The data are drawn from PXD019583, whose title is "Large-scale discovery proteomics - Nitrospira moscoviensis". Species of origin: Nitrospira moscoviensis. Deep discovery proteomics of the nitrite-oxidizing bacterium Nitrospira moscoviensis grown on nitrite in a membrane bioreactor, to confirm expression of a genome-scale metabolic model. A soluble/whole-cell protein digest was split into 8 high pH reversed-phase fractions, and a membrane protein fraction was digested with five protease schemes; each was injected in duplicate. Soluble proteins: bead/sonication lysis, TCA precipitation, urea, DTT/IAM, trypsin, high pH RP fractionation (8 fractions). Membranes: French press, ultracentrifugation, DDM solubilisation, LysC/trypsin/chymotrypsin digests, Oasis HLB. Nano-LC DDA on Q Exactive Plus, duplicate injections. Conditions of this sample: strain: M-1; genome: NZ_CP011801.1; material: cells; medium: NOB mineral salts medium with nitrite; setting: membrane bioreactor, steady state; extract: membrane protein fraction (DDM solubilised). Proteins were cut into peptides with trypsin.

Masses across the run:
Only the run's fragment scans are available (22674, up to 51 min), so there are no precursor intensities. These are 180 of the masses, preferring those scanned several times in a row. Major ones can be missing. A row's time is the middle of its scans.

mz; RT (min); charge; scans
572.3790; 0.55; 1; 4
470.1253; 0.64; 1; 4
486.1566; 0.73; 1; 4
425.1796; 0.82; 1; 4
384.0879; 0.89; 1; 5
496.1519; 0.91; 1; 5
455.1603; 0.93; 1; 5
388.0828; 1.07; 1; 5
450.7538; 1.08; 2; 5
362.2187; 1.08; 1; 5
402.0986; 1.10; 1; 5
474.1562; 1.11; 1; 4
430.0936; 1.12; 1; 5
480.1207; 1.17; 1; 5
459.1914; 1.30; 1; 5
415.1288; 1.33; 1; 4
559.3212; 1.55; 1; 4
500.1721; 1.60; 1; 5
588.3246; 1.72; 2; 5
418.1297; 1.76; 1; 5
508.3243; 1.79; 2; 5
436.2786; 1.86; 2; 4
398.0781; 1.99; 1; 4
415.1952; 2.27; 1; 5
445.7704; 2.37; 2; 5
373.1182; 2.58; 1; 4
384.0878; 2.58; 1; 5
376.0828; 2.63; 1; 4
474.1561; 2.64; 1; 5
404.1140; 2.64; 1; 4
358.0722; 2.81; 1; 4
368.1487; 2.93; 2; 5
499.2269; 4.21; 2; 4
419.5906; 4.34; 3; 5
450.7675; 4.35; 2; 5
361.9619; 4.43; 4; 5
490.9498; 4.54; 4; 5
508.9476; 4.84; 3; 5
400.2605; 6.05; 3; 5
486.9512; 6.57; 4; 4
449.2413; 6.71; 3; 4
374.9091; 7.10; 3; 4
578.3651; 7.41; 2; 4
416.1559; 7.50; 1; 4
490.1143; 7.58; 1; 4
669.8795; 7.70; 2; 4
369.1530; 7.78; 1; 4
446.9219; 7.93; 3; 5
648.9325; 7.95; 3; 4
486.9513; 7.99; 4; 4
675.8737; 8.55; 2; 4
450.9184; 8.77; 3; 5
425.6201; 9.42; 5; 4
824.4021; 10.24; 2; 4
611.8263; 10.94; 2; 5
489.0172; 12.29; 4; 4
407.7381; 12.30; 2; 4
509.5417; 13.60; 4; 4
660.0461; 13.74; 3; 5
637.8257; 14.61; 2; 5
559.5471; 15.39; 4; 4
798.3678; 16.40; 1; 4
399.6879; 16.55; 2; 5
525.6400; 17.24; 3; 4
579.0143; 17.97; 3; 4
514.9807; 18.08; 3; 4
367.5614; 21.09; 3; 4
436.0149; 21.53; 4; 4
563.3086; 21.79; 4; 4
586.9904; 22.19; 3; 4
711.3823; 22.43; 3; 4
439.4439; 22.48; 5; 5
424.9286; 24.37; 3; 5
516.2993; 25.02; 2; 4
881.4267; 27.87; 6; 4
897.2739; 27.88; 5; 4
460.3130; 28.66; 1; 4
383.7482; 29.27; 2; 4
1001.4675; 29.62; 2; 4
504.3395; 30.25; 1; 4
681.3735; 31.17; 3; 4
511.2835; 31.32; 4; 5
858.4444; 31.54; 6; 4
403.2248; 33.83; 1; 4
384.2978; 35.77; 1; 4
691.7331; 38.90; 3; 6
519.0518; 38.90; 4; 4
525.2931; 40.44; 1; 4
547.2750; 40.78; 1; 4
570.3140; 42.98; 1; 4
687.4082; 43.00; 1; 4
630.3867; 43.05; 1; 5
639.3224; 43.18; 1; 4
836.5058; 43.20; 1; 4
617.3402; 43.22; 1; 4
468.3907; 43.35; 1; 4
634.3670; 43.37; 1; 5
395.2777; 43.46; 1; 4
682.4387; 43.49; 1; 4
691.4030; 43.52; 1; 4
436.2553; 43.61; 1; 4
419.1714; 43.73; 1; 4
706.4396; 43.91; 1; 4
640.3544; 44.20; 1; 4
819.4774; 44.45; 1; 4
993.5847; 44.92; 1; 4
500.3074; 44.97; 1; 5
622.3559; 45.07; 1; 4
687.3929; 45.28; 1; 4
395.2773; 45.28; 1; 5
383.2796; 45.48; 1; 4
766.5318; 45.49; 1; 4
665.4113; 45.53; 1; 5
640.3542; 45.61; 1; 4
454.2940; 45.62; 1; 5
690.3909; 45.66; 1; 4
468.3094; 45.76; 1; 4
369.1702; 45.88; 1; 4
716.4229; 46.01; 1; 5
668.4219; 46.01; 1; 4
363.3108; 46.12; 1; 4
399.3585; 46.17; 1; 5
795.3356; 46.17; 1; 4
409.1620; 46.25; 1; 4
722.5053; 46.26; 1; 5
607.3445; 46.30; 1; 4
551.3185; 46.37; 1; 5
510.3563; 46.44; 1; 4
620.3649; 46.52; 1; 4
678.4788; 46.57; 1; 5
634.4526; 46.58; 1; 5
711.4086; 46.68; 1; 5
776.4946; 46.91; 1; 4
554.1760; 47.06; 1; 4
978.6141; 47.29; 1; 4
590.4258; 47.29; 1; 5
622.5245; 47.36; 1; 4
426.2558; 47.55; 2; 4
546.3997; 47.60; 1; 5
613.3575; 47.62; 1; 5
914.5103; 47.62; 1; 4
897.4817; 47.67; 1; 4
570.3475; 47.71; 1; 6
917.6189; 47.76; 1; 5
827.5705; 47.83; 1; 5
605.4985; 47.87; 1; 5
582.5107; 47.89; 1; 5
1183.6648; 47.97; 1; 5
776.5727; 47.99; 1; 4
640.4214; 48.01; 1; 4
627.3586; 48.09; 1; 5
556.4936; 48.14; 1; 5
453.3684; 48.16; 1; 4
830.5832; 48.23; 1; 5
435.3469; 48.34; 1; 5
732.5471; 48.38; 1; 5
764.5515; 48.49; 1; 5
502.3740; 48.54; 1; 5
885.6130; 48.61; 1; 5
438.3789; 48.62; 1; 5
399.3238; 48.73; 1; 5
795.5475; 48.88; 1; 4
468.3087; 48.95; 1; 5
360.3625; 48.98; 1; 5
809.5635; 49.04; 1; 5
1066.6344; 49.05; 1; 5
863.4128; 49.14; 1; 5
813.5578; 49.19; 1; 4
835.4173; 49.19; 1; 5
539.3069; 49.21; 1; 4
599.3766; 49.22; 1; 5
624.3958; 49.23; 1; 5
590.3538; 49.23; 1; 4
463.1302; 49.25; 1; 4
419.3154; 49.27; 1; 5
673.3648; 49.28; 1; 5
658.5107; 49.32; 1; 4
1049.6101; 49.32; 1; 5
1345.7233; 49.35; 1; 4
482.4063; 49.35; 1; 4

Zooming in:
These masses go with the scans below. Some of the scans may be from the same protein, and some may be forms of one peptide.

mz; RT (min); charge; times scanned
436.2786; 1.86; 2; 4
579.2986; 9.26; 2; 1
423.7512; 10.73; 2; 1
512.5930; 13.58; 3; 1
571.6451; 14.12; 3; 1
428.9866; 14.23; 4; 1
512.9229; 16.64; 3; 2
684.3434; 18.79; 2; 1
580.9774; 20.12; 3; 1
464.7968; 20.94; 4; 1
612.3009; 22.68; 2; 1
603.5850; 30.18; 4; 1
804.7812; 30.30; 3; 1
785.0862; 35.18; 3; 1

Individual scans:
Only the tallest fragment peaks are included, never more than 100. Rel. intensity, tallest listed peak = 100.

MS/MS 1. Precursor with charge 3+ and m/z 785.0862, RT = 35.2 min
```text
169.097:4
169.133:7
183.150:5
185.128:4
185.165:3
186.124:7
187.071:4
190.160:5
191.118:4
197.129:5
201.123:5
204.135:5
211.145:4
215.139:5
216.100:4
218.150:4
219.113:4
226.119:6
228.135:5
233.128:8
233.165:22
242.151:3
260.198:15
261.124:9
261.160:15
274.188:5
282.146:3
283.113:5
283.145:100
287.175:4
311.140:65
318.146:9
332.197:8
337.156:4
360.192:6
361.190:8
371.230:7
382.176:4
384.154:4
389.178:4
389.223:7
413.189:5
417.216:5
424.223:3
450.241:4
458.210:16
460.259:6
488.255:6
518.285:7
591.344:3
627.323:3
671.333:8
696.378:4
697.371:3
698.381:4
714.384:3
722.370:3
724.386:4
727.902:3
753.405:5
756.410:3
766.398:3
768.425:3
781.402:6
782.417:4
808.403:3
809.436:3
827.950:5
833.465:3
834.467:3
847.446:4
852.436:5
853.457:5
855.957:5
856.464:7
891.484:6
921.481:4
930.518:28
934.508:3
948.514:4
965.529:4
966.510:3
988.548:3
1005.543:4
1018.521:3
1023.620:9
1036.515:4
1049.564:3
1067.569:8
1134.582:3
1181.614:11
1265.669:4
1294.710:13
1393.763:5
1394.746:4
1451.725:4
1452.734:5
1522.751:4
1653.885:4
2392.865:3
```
Identified fragments:
185.128  internal LA
197.129  internal TI-H2O
215.139  internal TI
226.119  internal AGP
228.135  internal LN
233.128  internal PY-CO
233.165  internal FL-CO
242.151  internal LAG
260.198  y(2)
261.124  internal PY
261.160  internal FL
283.145  a(2)
311.140  b(2)
318.146  internal GPY
332.197  internal FLA
360.192  internal PYV
371.230  y(3)-H2O
389.223  internal FLAG
417.216  internal GPYV
424.223  internal YFL
458.210  b(3)
518.285  y(4)
833.465  y(7)
834.467  y(7) M+1
847.446  y(15)-NH3 2+
852.436  b(15)-H2O 2+
855.957  y(15) 2+
856.464  y(15) 2+ M+1
891.484  y(16) 2+
930.518  y(8)
1049.564  y(9)-H2O
1067.569  y(9)
1181.614  y(10)
1294.710  y(11)
1393.763  y(12)
1653.885  y(14)
Rank 1: FYFLAGPYVLNHPTTIEEIK via the M+1 peak, 0.99
Protein: Glycosyltransferase 2-like domain-containing protein (NITMOv2_3499, A0A0K2GG19)

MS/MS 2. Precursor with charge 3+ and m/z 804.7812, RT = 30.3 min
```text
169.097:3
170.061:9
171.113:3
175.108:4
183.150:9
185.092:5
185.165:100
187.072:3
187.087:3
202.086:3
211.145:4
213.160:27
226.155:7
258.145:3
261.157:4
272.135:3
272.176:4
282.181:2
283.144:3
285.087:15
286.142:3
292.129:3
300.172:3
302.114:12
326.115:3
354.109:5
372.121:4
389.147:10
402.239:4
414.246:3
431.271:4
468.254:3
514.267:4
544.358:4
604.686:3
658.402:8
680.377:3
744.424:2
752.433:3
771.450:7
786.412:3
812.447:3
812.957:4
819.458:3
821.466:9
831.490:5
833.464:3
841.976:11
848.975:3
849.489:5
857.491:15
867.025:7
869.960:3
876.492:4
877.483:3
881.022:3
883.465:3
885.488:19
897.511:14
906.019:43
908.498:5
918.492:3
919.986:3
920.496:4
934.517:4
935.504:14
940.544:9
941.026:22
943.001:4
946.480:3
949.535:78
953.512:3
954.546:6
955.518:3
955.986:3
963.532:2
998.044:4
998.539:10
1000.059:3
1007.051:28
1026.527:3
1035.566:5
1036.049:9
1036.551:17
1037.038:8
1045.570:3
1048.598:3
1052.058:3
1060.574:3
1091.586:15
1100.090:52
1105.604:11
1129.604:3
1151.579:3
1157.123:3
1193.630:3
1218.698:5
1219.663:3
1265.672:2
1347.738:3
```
Identified fragments:
171.113  internal IG
183.150  internal PL-CO
185.092  internal SP
185.165  a(2)
211.145  internal PL
213.160  b(2)
258.145  y(2)-NH3
272.176  internal IW-CO
300.172  internal IW
302.114  internal WD
389.147  internal WDS
414.246  y(3)-NH3
431.271  y(3)
468.254  y(7) 2+
514.267  b(4)
544.358  y(4)
658.402  y(5)
752.433  y(12) 2+
821.466  y(6)
848.975  y(14)-NH3 2+
857.491  y(14) 2+
897.511  y(15)-NH3 2+
906.019  y(15) 2+
908.498  b(8)
918.492  y(7)-NH3
935.504  y(7)
940.544  y(16)-H2O 2+
941.026  y(16)-NH3 2+
949.535  y(16) 2+
998.044  y(17)-H2O 2+
998.539  y(17)-NH3 2+
1007.051  y(17) 2+
1048.598  y(8)
1060.574  b(18)-NH3 2+
1091.586  y(18)-NH3 2+
1100.090  y(18) 2+
1105.604  y(9)
1193.630  b(10)
1218.698  y(10)
1347.738  y(11)
Rank 1: VIWDSPPLREIGLNYNIRQK via the M+1 peak, 0.99
Protein: Uncharacterized protein (NITMOv2_2263, A0A0K2GCT6)

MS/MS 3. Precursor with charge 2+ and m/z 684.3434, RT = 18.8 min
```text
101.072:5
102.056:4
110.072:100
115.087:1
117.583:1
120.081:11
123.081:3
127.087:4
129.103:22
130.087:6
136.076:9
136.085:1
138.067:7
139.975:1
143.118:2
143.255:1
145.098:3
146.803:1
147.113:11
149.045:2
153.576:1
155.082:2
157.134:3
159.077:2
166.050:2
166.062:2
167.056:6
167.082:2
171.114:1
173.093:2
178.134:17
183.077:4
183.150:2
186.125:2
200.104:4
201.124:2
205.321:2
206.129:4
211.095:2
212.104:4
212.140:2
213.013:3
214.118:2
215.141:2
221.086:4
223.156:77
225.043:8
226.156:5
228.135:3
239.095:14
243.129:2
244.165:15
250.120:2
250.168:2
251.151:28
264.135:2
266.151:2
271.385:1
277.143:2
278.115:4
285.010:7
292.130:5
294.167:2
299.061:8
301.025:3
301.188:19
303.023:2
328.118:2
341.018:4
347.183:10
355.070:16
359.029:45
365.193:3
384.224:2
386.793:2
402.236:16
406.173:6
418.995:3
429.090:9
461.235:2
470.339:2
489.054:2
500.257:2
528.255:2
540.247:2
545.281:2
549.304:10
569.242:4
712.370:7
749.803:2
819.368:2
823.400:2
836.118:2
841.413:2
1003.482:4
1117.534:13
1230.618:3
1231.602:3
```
Identified fragments:
101.072  imm(Q)
110.072  imm(H)
120.081  imm(F)
127.087  internal GP-CO
129.103  y(1)-H2O
130.087  y(1)-NH3
136.076  imm(Y)
147.113  y(1)
155.082  internal GP
159.077  internal TG
223.156  a(2)
226.156  y(2)-H2O
228.135  internal IN
244.165  y(2)
250.120  internal NY-CO
251.151  b(2)
264.135  internal YQ-CO
266.151  y(5)-H2O 2+
278.115  internal NY
292.130  internal YQ
301.188  y(3)
347.183  b(3)-H2O
365.193  b(3)
384.224  y(4)-H2O
402.236  y(4)
406.173  internal NYQ
528.255  b(4)
540.247  internal QYFT
549.304  y(5)
712.370  y(6)
823.400  y(7)-NH3
1003.482  y(8)
1117.534  y(9)
1230.618  y(10)
Rank 1: HINYQYFTGPK, 0.99
Protein: Glycosyltransferase 2-like domain-containing protein (NITMOv2_3499, A0A0K2GG19)

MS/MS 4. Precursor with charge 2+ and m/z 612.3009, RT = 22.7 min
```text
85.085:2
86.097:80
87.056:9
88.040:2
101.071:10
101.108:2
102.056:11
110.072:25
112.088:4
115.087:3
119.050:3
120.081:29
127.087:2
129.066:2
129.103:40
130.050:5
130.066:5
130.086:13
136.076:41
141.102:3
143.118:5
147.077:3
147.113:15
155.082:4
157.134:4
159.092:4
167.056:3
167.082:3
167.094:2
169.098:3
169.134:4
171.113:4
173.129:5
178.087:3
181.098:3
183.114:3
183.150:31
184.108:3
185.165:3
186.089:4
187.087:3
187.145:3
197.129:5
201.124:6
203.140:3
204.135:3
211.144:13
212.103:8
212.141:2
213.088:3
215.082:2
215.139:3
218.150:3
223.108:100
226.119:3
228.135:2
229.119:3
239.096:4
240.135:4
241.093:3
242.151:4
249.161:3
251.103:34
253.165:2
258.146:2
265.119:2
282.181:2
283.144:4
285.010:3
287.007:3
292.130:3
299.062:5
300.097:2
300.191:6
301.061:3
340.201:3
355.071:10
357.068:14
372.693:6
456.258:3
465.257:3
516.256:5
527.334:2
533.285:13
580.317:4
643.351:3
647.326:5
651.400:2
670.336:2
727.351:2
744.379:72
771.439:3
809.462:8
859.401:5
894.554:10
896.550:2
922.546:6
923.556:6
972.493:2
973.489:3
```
Identified fragments:
86.097  imm(L/I)
87.056  imm(N)
88.040  imm(D)
112.088  imm(R-NH3)
120.081  imm(F)
136.076  imm(Y)
184.108  internal PN-CO
201.124  internal LD-CO
212.103  internal PN
213.088  internal DP
223.108  y(2)
229.119  internal LD
251.103  b(2)
372.693  y(7) 2+
465.257  internal PNPR
516.256  y(5)-NH3
533.285  y(5)
647.326  y(6)
727.351  y(7)-NH3
744.379  y(7)
859.401  y(8)
972.493  y(9)
973.489  y(9) M+1
Rank 1: SYLDPNPRGGF via the M+1 peak, 0.99
Protein: Uncharacterized protein (NITMOv2_2263, A0A0K2GCT6)

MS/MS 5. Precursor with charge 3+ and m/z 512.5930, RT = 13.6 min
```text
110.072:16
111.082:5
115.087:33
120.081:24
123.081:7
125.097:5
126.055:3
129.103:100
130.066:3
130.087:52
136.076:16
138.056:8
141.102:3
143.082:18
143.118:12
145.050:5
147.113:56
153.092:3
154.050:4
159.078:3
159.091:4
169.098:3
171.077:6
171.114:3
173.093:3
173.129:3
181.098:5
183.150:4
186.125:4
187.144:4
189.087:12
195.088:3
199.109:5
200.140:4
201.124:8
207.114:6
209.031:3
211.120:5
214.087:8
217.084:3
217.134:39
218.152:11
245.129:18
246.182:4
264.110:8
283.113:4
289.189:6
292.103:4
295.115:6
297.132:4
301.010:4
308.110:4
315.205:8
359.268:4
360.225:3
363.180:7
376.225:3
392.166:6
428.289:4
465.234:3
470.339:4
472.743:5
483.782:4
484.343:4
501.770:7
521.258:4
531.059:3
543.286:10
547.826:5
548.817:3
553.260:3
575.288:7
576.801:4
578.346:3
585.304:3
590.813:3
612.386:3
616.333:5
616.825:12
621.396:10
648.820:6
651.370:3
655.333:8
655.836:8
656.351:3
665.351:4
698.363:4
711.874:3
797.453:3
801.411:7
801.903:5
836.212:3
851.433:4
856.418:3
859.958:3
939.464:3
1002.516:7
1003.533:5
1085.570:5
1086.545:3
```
Identified fragments:
115.087  a(2)
120.081  imm(F)
129.103  y(1)-H2O
130.087  y(1)-NH3
143.082  b(2)
147.113  y(1)
200.140  y(2)-H2O
201.124  y(2)-NH3
218.152  y(2)
289.189  y(3)
315.205  y(6) 2+
360.225  y(4)
392.166  internal PFM[+15.9949]
465.234  y(13) 3+
501.770  y(10) 2+
543.286  y(11)-CH4SO 2+
575.288  y(11) 2+
612.386  y(6)-NH3
616.825  y(12)-CH4SO 2+
648.820  y(12) 2+
1002.516  y(10)
1085.570  y(11)-CH4SO
Rank 1: AAPFM[+15.9949]SNGDRLAAAK, 0.99
Protein: Uncharacterized protein (NITMOv2_2263, A0A0K2GCT6)

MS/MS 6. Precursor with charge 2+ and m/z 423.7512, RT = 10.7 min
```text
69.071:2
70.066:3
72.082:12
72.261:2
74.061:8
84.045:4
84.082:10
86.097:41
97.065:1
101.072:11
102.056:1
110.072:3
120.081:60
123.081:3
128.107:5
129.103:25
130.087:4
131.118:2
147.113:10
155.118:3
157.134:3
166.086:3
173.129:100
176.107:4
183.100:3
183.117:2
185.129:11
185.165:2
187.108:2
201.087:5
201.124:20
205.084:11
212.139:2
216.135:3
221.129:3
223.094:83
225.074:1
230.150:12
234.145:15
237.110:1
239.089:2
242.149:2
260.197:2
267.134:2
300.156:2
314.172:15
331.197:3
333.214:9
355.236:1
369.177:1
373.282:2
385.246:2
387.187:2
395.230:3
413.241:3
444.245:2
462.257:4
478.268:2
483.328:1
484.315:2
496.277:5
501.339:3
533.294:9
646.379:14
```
Identified fragments:
72.082  imm(V)
74.061  a(1)
84.045  imm(E-H2O)
84.082  imm(K-NH3)
86.097  imm(L/I)
102.056  imm(E)
129.103  y(1)-H2O
130.087  y(1)-NH3
147.113  y(1)
157.134  internal IA-CO
173.129  a(2)
185.129  internal IA
187.108  internal VS
201.087  internal AE
201.124  b(2)
216.135  y(2)-H2O
234.145  y(2)
300.156  internal AEV
314.172  internal IAE
333.214  y(3)
385.246  b(4)
387.187  internal AEVS
413.241  internal VIAE
444.245  y(4)-H2O
462.257  y(4)
496.277  b(5)-H2O
533.294  y(5)
646.379  y(6)
Rank 1: TVIAEVSK, 0.99
Protein: Large ribosomal subunit protein uL29 (rpmC, A0A0K2GAK8)

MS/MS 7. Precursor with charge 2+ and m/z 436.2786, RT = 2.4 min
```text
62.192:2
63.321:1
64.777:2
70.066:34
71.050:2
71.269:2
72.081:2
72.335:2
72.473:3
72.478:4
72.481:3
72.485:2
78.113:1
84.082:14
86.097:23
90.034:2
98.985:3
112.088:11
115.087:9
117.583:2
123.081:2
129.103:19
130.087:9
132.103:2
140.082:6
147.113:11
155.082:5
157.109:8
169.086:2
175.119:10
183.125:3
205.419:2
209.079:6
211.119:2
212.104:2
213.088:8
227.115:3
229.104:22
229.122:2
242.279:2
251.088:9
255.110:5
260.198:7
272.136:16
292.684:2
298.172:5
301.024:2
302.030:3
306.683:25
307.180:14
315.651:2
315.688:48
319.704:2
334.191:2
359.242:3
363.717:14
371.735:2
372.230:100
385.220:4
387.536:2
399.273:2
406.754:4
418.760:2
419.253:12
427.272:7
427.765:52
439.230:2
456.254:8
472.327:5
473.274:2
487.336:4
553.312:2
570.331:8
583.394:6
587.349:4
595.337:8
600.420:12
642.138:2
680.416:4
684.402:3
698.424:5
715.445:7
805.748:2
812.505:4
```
Identified fragments:
84.082  imm(K-NH3)
86.097  imm(L/I)
112.088  imm(R-NH3)
129.103  y(1)-H2O
130.087  y(1)-NH3
147.113  y(1)
255.110  b(2)-NH3
260.198  y(2)
272.136  b(2)
298.172  b(5)-NH3 2+
306.683  b(5) 2+
385.220  b(3)
399.273  y(3)-NH3
427.272  parent-H2O 2+
427.765  parent-NH3 2+
439.230  b(4)-NH3
456.254  b(4)
487.336  y(4)
583.394  y(5)-NH3
595.337  b(5)-NH3
600.420  y(5)
698.424  y(6)-NH3
715.445  y(6)
Rank 1: RDIARIK, 0.99
Protein: Large ribosomal subunit protein uL29 (rpmC, A0A0K2GAK8)

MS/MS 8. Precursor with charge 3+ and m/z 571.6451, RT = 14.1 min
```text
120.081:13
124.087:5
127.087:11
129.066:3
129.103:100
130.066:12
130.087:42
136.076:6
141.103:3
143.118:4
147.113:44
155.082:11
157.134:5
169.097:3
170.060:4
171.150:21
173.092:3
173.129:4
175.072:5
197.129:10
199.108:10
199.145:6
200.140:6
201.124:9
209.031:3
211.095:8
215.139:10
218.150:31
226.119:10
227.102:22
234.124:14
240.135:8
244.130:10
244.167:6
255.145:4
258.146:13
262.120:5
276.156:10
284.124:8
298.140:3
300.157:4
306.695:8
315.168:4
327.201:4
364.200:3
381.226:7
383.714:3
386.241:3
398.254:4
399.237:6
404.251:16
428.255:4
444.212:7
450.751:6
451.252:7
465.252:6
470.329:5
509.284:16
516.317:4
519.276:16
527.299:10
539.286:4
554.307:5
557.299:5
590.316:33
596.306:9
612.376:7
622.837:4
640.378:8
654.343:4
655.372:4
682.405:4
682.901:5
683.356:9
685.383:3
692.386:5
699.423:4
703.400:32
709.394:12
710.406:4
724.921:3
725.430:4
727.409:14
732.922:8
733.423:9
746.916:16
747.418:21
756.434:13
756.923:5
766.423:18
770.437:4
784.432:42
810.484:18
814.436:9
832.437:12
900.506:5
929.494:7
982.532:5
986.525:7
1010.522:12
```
Identified fragments:
127.087  internal GP-CO
129.103  y(1)-H2O
130.087  y(1)-NH3
147.113  y(1)
155.082  internal GP
173.129  internal LS-CO
199.108  internal PE-CO
201.124  internal LS
215.139  a(2)
227.102  internal PE
244.130  internal DK
255.145  b(4)-H2O 2+
258.146  y(2)-H2O
276.156  y(2)
284.124  internal GPE
300.157  internal LAD
315.168  internal ADK
381.226  b(3)-H2O
383.714  b(7)-H2O 2+
386.241  y(3)-H2O
398.254  internal LRQ
399.237  b(3)
404.251  y(3)
444.212  internal ADKE
465.252  y(8) 2+
509.284  b(4)-H2O
519.276  y(4)
527.299  b(4)
590.316  y(5)
640.378  b(5)
654.343  internal PELADK
685.383  y(6)-H2O
703.400  y(6)
709.394  b(6)-H2O
727.409  b(6)
756.434  a(7)
766.423  b(7)-H2O
784.432  b(7)
814.436  y(7)-H2O
832.437  y(7)
929.494  y(8)
982.532  a(9)
986.525  y(9)
1010.522  b(9)
Rank 1: ELRQLSGPELADKEK, 0.99
Protein: Large ribosomal subunit protein uL29 (rpmC, A0A0K2GAK8)

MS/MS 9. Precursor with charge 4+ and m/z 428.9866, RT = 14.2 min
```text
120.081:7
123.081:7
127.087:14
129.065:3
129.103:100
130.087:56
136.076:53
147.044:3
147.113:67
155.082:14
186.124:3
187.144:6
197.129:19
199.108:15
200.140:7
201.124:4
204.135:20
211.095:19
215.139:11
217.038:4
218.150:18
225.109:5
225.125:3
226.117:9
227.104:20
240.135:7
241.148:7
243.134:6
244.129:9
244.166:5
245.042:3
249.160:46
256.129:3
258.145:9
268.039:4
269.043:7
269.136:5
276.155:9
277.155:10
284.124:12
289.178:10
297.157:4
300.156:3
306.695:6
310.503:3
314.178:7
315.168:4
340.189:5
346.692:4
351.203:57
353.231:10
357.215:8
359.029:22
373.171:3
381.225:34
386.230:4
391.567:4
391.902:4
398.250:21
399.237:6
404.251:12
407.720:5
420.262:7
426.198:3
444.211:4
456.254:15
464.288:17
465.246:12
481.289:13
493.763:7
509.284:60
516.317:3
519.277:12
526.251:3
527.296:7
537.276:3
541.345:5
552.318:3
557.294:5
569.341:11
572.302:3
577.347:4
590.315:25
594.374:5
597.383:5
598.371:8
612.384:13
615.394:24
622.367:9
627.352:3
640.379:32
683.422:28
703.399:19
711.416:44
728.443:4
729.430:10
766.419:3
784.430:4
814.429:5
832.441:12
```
The same neutral mass as scan 8, at another charge and at about the same time. Shared peaks include that scan's y(1), y(2), y(3), y(4), y(5), y(6), y(7) and y(8) 2+.
Identified fragments:
129.103  y(1)-H2O
130.087  y(1)-NH3
147.113  y(1)
215.139  a(2)
225.125  b(2)-H2O
243.134  b(2)
258.145  y(2)-H2O
276.155  y(2)
284.124  internal GPE
300.156  internal LAD
310.503  y(8) 3+
315.168  internal ADK
340.189  internal PEL
373.171  internal DKE
381.225  b(3)-H2O
398.250  internal LRQ
399.237  b(3)
404.251  y(3)
407.720  y(7)-H2O 2+
444.211  internal ADKE
465.246  y(8) 2+
493.763  y(9) 2+
509.284  b(4)-H2O
519.277  y(4)
526.251  internal PELAD
527.296  b(4)
537.276  y(10) 2+
572.302  y(5)-H2O
590.315  y(5)
612.384  a(5)
622.367  b(5)-H2O
640.379  b(5)
703.399  y(6)
766.419  b(7)-H2O
784.430  b(7)
814.429  y(7)-H2O
832.441  y(7)
Rank 1: ELRQLSGPELADKEK, 0.99
Protein: Large ribosomal subunit protein uL29 (rpmC, A0A0K2GAK8)

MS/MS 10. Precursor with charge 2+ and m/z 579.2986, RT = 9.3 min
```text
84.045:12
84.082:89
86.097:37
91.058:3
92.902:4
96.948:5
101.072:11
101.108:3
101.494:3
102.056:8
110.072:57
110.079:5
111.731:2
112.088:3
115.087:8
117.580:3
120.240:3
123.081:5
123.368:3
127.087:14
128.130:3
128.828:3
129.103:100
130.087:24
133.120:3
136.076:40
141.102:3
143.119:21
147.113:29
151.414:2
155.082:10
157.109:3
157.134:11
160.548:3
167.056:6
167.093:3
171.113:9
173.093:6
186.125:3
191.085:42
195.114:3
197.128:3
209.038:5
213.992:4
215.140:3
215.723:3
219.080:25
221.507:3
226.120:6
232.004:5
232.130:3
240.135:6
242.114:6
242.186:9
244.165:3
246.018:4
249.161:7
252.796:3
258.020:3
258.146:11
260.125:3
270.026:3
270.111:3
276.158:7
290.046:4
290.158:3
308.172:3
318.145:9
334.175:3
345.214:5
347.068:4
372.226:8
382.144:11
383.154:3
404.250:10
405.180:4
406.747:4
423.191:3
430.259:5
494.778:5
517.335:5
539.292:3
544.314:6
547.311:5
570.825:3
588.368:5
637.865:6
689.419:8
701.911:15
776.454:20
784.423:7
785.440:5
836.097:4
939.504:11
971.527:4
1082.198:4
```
Identified fragments:
84.045  imm(E-H2O)
84.082  imm(K-NH3)
86.097  imm(L/I)
101.108  imm(K)
102.056  imm(E)
129.103  y(1)-H2O
130.087  y(1)-NH3
136.076  imm(Y)
147.113  y(1)
155.082  b(2)-CH4SO
191.085  a(2)
219.080  b(2)
242.114  internal STA-H2O
258.146  y(2)-H2O
260.125  internal STA
276.158  y(2)
318.145  b(3)-CH4SO
345.214  y(6) 2+
382.144  b(3)
404.250  y(3)
405.180  b(4)-CH4SO
423.191  internal AYST
517.335  y(4)
588.368  y(5)
689.419  y(6)
776.454  y(7)
939.504  y(8)
Rank 1: M[+15.9949]AYSTALKEK, 0.99
Protein: HD/PDEase domain-containing protein (NITMOv2_3545, A0A0K2GH56)

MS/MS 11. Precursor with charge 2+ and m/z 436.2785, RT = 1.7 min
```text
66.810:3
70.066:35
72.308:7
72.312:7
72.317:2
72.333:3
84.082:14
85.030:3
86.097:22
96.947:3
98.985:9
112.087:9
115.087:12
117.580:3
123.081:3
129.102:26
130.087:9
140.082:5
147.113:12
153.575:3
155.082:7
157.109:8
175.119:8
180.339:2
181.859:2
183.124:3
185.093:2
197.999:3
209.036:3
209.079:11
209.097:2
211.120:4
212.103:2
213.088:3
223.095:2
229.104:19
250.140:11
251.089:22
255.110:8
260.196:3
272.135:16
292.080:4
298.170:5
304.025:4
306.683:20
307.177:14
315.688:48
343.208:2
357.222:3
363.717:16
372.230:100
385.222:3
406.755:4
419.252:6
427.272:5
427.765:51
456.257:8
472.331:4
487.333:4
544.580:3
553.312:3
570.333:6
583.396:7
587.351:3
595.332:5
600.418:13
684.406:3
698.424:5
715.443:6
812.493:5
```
The same precursor as scan 7. Shared peaks include scan 7's b(3), b(4), b(5) 2+, y(1), y(2), y(4), y(5) and y(6).
Identified fragments:
84.082  imm(K-NH3)
86.097  imm(L/I)
112.087  imm(R-NH3)
129.102  y(1)-H2O
130.087  y(1)-NH3
147.113  y(1)
255.110  b(2)-NH3
260.196  y(2)
272.135  b(2)
298.170  b(5)-NH3 2+
306.683  b(5) 2+
357.222  a(3)
385.222  b(3)
427.272  parent-H2O 2+
427.765  parent-NH3 2+
456.257  b(4)
487.333  y(4)
583.396  y(5)-NH3
595.332  b(5)-NH3
600.418  y(5)
698.424  y(6)-NH3
715.443  y(6)
Rank 1: RDIARIK, 0.99
Protein: Large ribosomal subunit protein uL29 (rpmC, A0A0K2GAK8)

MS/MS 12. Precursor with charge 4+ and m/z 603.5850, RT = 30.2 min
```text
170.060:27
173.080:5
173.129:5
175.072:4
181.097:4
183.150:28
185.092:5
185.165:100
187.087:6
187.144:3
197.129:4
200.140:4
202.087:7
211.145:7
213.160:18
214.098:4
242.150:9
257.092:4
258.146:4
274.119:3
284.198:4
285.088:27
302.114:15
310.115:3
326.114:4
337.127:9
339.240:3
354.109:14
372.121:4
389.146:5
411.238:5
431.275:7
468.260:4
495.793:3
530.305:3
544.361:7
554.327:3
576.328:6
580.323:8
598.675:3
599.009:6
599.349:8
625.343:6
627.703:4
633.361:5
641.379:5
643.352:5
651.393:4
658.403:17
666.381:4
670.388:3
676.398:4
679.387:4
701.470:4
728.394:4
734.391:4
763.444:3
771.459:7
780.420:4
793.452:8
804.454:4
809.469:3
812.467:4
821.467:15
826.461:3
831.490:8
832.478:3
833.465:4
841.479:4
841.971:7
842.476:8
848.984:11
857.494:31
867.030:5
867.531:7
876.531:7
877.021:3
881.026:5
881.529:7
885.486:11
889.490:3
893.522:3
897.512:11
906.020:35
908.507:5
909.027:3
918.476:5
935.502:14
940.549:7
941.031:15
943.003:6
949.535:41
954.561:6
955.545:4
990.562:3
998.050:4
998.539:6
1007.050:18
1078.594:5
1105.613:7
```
Identified fragments:
183.150  internal PL-CO
185.092  internal SP
185.165  a(2)
211.145  internal PL
213.160  b(2)
258.146  y(2)-NH3
274.119  internal WD-CO
284.198  internal IGL
302.114  internal WD
389.146  internal WDS
411.238  y(6) 2+
431.275  y(3)
468.260  y(7) 2+
544.361  y(4)
633.361  y(16) 3+
641.379  y(5)-NH3
658.403  y(5)
821.467  y(6)
848.984  y(14)-NH3 2+
857.494  y(14) 2+
897.512  y(15)-NH3 2+
906.020  y(15) 2+
918.476  y(7)-NH3
935.502  y(7)
941.031  y(16)-NH3 2+
949.535  y(16) 2+
998.050  y(17)-H2O 2+
998.539  y(17)-NH3 2+
1007.050  y(17) 2+
1105.613  y(9)
Rank 1: VIWDSPPLREIGLNYNIRQK, 0.99
Protein: Uncharacterized protein (NITMOv2_2263, A0A0K2GCT6)

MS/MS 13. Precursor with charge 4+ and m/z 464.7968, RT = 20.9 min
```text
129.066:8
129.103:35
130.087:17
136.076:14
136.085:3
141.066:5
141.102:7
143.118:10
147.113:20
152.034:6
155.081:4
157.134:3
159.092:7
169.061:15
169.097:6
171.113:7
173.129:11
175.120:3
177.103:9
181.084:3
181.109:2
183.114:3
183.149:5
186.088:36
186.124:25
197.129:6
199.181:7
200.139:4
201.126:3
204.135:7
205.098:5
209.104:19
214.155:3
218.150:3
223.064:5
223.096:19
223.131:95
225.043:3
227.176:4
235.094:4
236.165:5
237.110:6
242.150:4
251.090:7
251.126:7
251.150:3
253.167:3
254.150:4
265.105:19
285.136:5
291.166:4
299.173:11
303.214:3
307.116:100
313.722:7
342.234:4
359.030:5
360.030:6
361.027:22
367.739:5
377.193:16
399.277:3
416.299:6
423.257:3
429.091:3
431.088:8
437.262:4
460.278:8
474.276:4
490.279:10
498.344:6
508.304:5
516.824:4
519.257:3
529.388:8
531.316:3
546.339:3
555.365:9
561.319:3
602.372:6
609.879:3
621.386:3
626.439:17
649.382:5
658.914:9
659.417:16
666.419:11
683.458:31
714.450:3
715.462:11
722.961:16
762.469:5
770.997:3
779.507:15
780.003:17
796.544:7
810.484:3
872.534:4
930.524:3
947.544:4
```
Identified fragments:
129.103  y(1)-H2O
130.087  y(1)-NH3
143.118  a(2)
147.113  y(1)
171.113  b(2)
200.139  y(3)-NH3 2+
299.173  b(3)
303.214  y(2)
313.722  y(5) 2+
342.234  y(6) 2+
399.277  y(3)-NH3
416.299  y(3)
529.388  y(4)
609.879  y(10) 2+
626.439  y(5)
666.419  y(11) 2+
683.458  y(6)
714.450  y(12)-NH3 2+
722.961  y(12) 2+
770.997  y(13)-NH3 2+
779.507  y(13) 2+
780.003  y(13) 2+ M+1
796.544  y(7)
Rank 1: LGQIIIREHLGPIIRK, 0.99
Protein: HD/PDEase domain-containing protein (NITMOv2_3545, A0A0K2GH56)

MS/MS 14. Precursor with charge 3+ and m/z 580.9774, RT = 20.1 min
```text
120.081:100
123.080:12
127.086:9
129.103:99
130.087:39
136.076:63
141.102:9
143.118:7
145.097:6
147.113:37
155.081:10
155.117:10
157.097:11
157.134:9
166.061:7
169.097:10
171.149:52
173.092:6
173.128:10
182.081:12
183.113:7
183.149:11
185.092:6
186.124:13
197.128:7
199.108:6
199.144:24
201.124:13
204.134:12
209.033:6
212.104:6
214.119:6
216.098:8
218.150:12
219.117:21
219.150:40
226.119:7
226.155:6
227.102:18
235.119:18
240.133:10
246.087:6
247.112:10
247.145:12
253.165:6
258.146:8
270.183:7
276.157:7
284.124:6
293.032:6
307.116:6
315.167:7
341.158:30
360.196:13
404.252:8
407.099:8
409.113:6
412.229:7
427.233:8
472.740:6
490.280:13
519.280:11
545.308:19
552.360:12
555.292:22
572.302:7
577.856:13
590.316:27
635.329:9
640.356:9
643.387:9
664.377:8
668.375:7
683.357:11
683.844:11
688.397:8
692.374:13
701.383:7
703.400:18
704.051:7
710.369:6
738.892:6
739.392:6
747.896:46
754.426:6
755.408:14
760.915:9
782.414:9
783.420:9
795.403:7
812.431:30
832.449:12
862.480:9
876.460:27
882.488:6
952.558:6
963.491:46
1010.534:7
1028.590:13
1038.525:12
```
Relative to scan 9, the neutral mass is about 27.99 Da heavier. The peaks in common include scan 9's y(1), y(2), y(3), y(4), y(5), y(6) and y(7). Moved by the same mass: scan 9's b(3) to 427.233, b(4) to 555.292, b(5) to 668.375, b(7) to 812.431.
Identified fragments:
129.103  y(1)-H2O
130.087  y(1)-NH3
147.113  y(1)
214.119  b(3) 2+
258.146  y(2)-H2O
276.157  y(2)
404.252  y(3)
427.233  b(3)
519.280  y(4)
555.292  b(4)
572.302  y(5)-H2O
590.316  y(5)
668.375  b(5)
703.400  y(6)
755.408  b(6)
795.403  b(7)-NH3
812.431  b(7)
832.449  y(7)
1010.534  a(9)
1038.525  b(9)
Rank 1: [+27.9949]-ELRQLSGPELADKEK, 0.70; else other, 0.30
Protein: Large ribosomal subunit protein uL29 (rpmC, A0A0K2GAK8), if the peptide is right

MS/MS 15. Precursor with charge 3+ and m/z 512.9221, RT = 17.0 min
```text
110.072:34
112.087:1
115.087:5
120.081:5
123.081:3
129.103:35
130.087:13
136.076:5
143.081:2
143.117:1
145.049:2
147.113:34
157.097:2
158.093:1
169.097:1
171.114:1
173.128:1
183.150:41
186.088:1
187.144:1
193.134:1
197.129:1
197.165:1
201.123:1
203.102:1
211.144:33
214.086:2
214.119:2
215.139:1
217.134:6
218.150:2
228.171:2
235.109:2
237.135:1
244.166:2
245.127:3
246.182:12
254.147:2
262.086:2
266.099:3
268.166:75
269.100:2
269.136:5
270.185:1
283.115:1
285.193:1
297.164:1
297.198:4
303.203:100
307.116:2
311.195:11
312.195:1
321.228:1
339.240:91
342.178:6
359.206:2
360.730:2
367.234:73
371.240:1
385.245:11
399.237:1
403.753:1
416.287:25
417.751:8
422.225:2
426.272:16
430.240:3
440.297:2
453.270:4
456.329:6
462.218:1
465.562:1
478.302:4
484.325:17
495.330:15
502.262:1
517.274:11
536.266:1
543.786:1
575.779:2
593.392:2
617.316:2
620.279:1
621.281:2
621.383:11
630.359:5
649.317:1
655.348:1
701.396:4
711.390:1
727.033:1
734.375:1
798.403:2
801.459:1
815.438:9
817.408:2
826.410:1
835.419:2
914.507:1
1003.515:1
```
Compared with scan 5, the neutral mass is about 0.99 Da heavier. The peaks in common include that scan's b(2), y(1) and y(2). Moved by the same mass, divided by the ion's charge: scan 5's y(10) to 1003.515, y(10) 2+ to 502.262, y(11) 2+ to 575.779, y(12) 2+ to 649.317, y(13) 3+ to 465.562.
Identified fragments:
112.087  imm(R-NH3)
115.087  a(2)
120.081  imm(F)
129.103  y(1)-H2O
130.087  y(1)-NH3
143.081  b(2)
147.113  y(1)
201.123  y(2)-NH3
218.150  y(2)
465.562  y(13) 3+
502.262  y(10) 2+
575.779  y(11) 2+
617.316  y(12)-CH4SO 2+
649.317  y(12) 2+
801.459  y(8)
1003.515  y(10)
Rank 1: AAPFM[+15.9949]SN[+0.9840]GDRLAAAK, 0.80; else other, 0.20
Protein: Uncharacterized protein (NITMOv2_2263, A0A0K2GCT6), if the peptide is right

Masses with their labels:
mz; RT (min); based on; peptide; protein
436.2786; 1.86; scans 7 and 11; RDIARIK; rpmC
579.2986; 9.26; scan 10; M[+15.9949]AYSTALKEK; HD/PDEase domain-containing protein (A0A0K2GH56)
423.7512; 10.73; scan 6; TVIAEVSK; rpmC
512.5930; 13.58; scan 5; AAPFM[+15.9949]SNGDRLAAAK; Uncharacterized protein (A0A0K2GCT6)
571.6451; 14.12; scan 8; ELRQLSGPELADKEK; rpmC
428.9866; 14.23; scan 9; ELRQLSGPELADKEK; rpmC
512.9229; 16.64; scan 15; AAPFM[+15.9949]SN[+0.9840]GDRLAAAK (uncertain); Uncharacterized protein (A0A0K2GCT6), if the peptide is right
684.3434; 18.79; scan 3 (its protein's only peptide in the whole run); HINYQYFTGPK; Glycosyltransferase 2-like domain-containing protein (A0A0K2GG19) (rests on one peptide)
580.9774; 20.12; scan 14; [+27.9949]-ELRQLSGPELADKEK (uncertain); rpmC, if the peptide is right
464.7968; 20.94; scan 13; LGQIIIREHLGPIIRK; HD/PDEase domain-containing protein (A0A0K2GH56)
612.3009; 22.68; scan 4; SYLDPNPRGGF via the M+1 peak; Uncharacterized protein (A0A0K2GCT6)
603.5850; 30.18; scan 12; VIWDSPPLREIGLNYNIRQK; Uncharacterized protein (A0A0K2GCT6)
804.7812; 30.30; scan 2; VIWDSPPLREIGLNYNIRQK via the M+1 peak; Uncharacterized protein (A0A0K2GCT6)
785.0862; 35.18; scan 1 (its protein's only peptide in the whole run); FYFLAGPYVLNHPTTIEEIK via the M+1 peak; Glycosyltransferase 2-like domain-containing protein (A0A0K2GG19) (rests on one peptide)

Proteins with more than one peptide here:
- Scans 1 and 3: 2 peptides of Glycosyltransferase 2-like domain-containing protein (NITMOv2_3499, A0A0K2GG19). These scans cover residues 63-73 and 203-222 of its 338 residues.
- Scans 2, 4, 5 and 12: 3 peptides of Uncharacterized protein (NITMOv2_2263, A0A0K2GCT6). These scans cover residues 43-57 and 112-142 of its 142 residues. Scan 15 may belong here too.
- Scans 6, 7, 8, 9 and 11: 3 peptides of Large ribosomal subunit protein uL29 (rpmC, A0A0K2GAK8). These scans cover residues 7-21 and 50-64 of its 72 residues. Scan 14 may belong here too.
- Scans 10 and 13: 2 peptides of HD/PDEase domain-containing protein (NITMOv2_3545, A0A0K2GH56). These scans cover residues 145-160 and 350-359 of its 472 residues.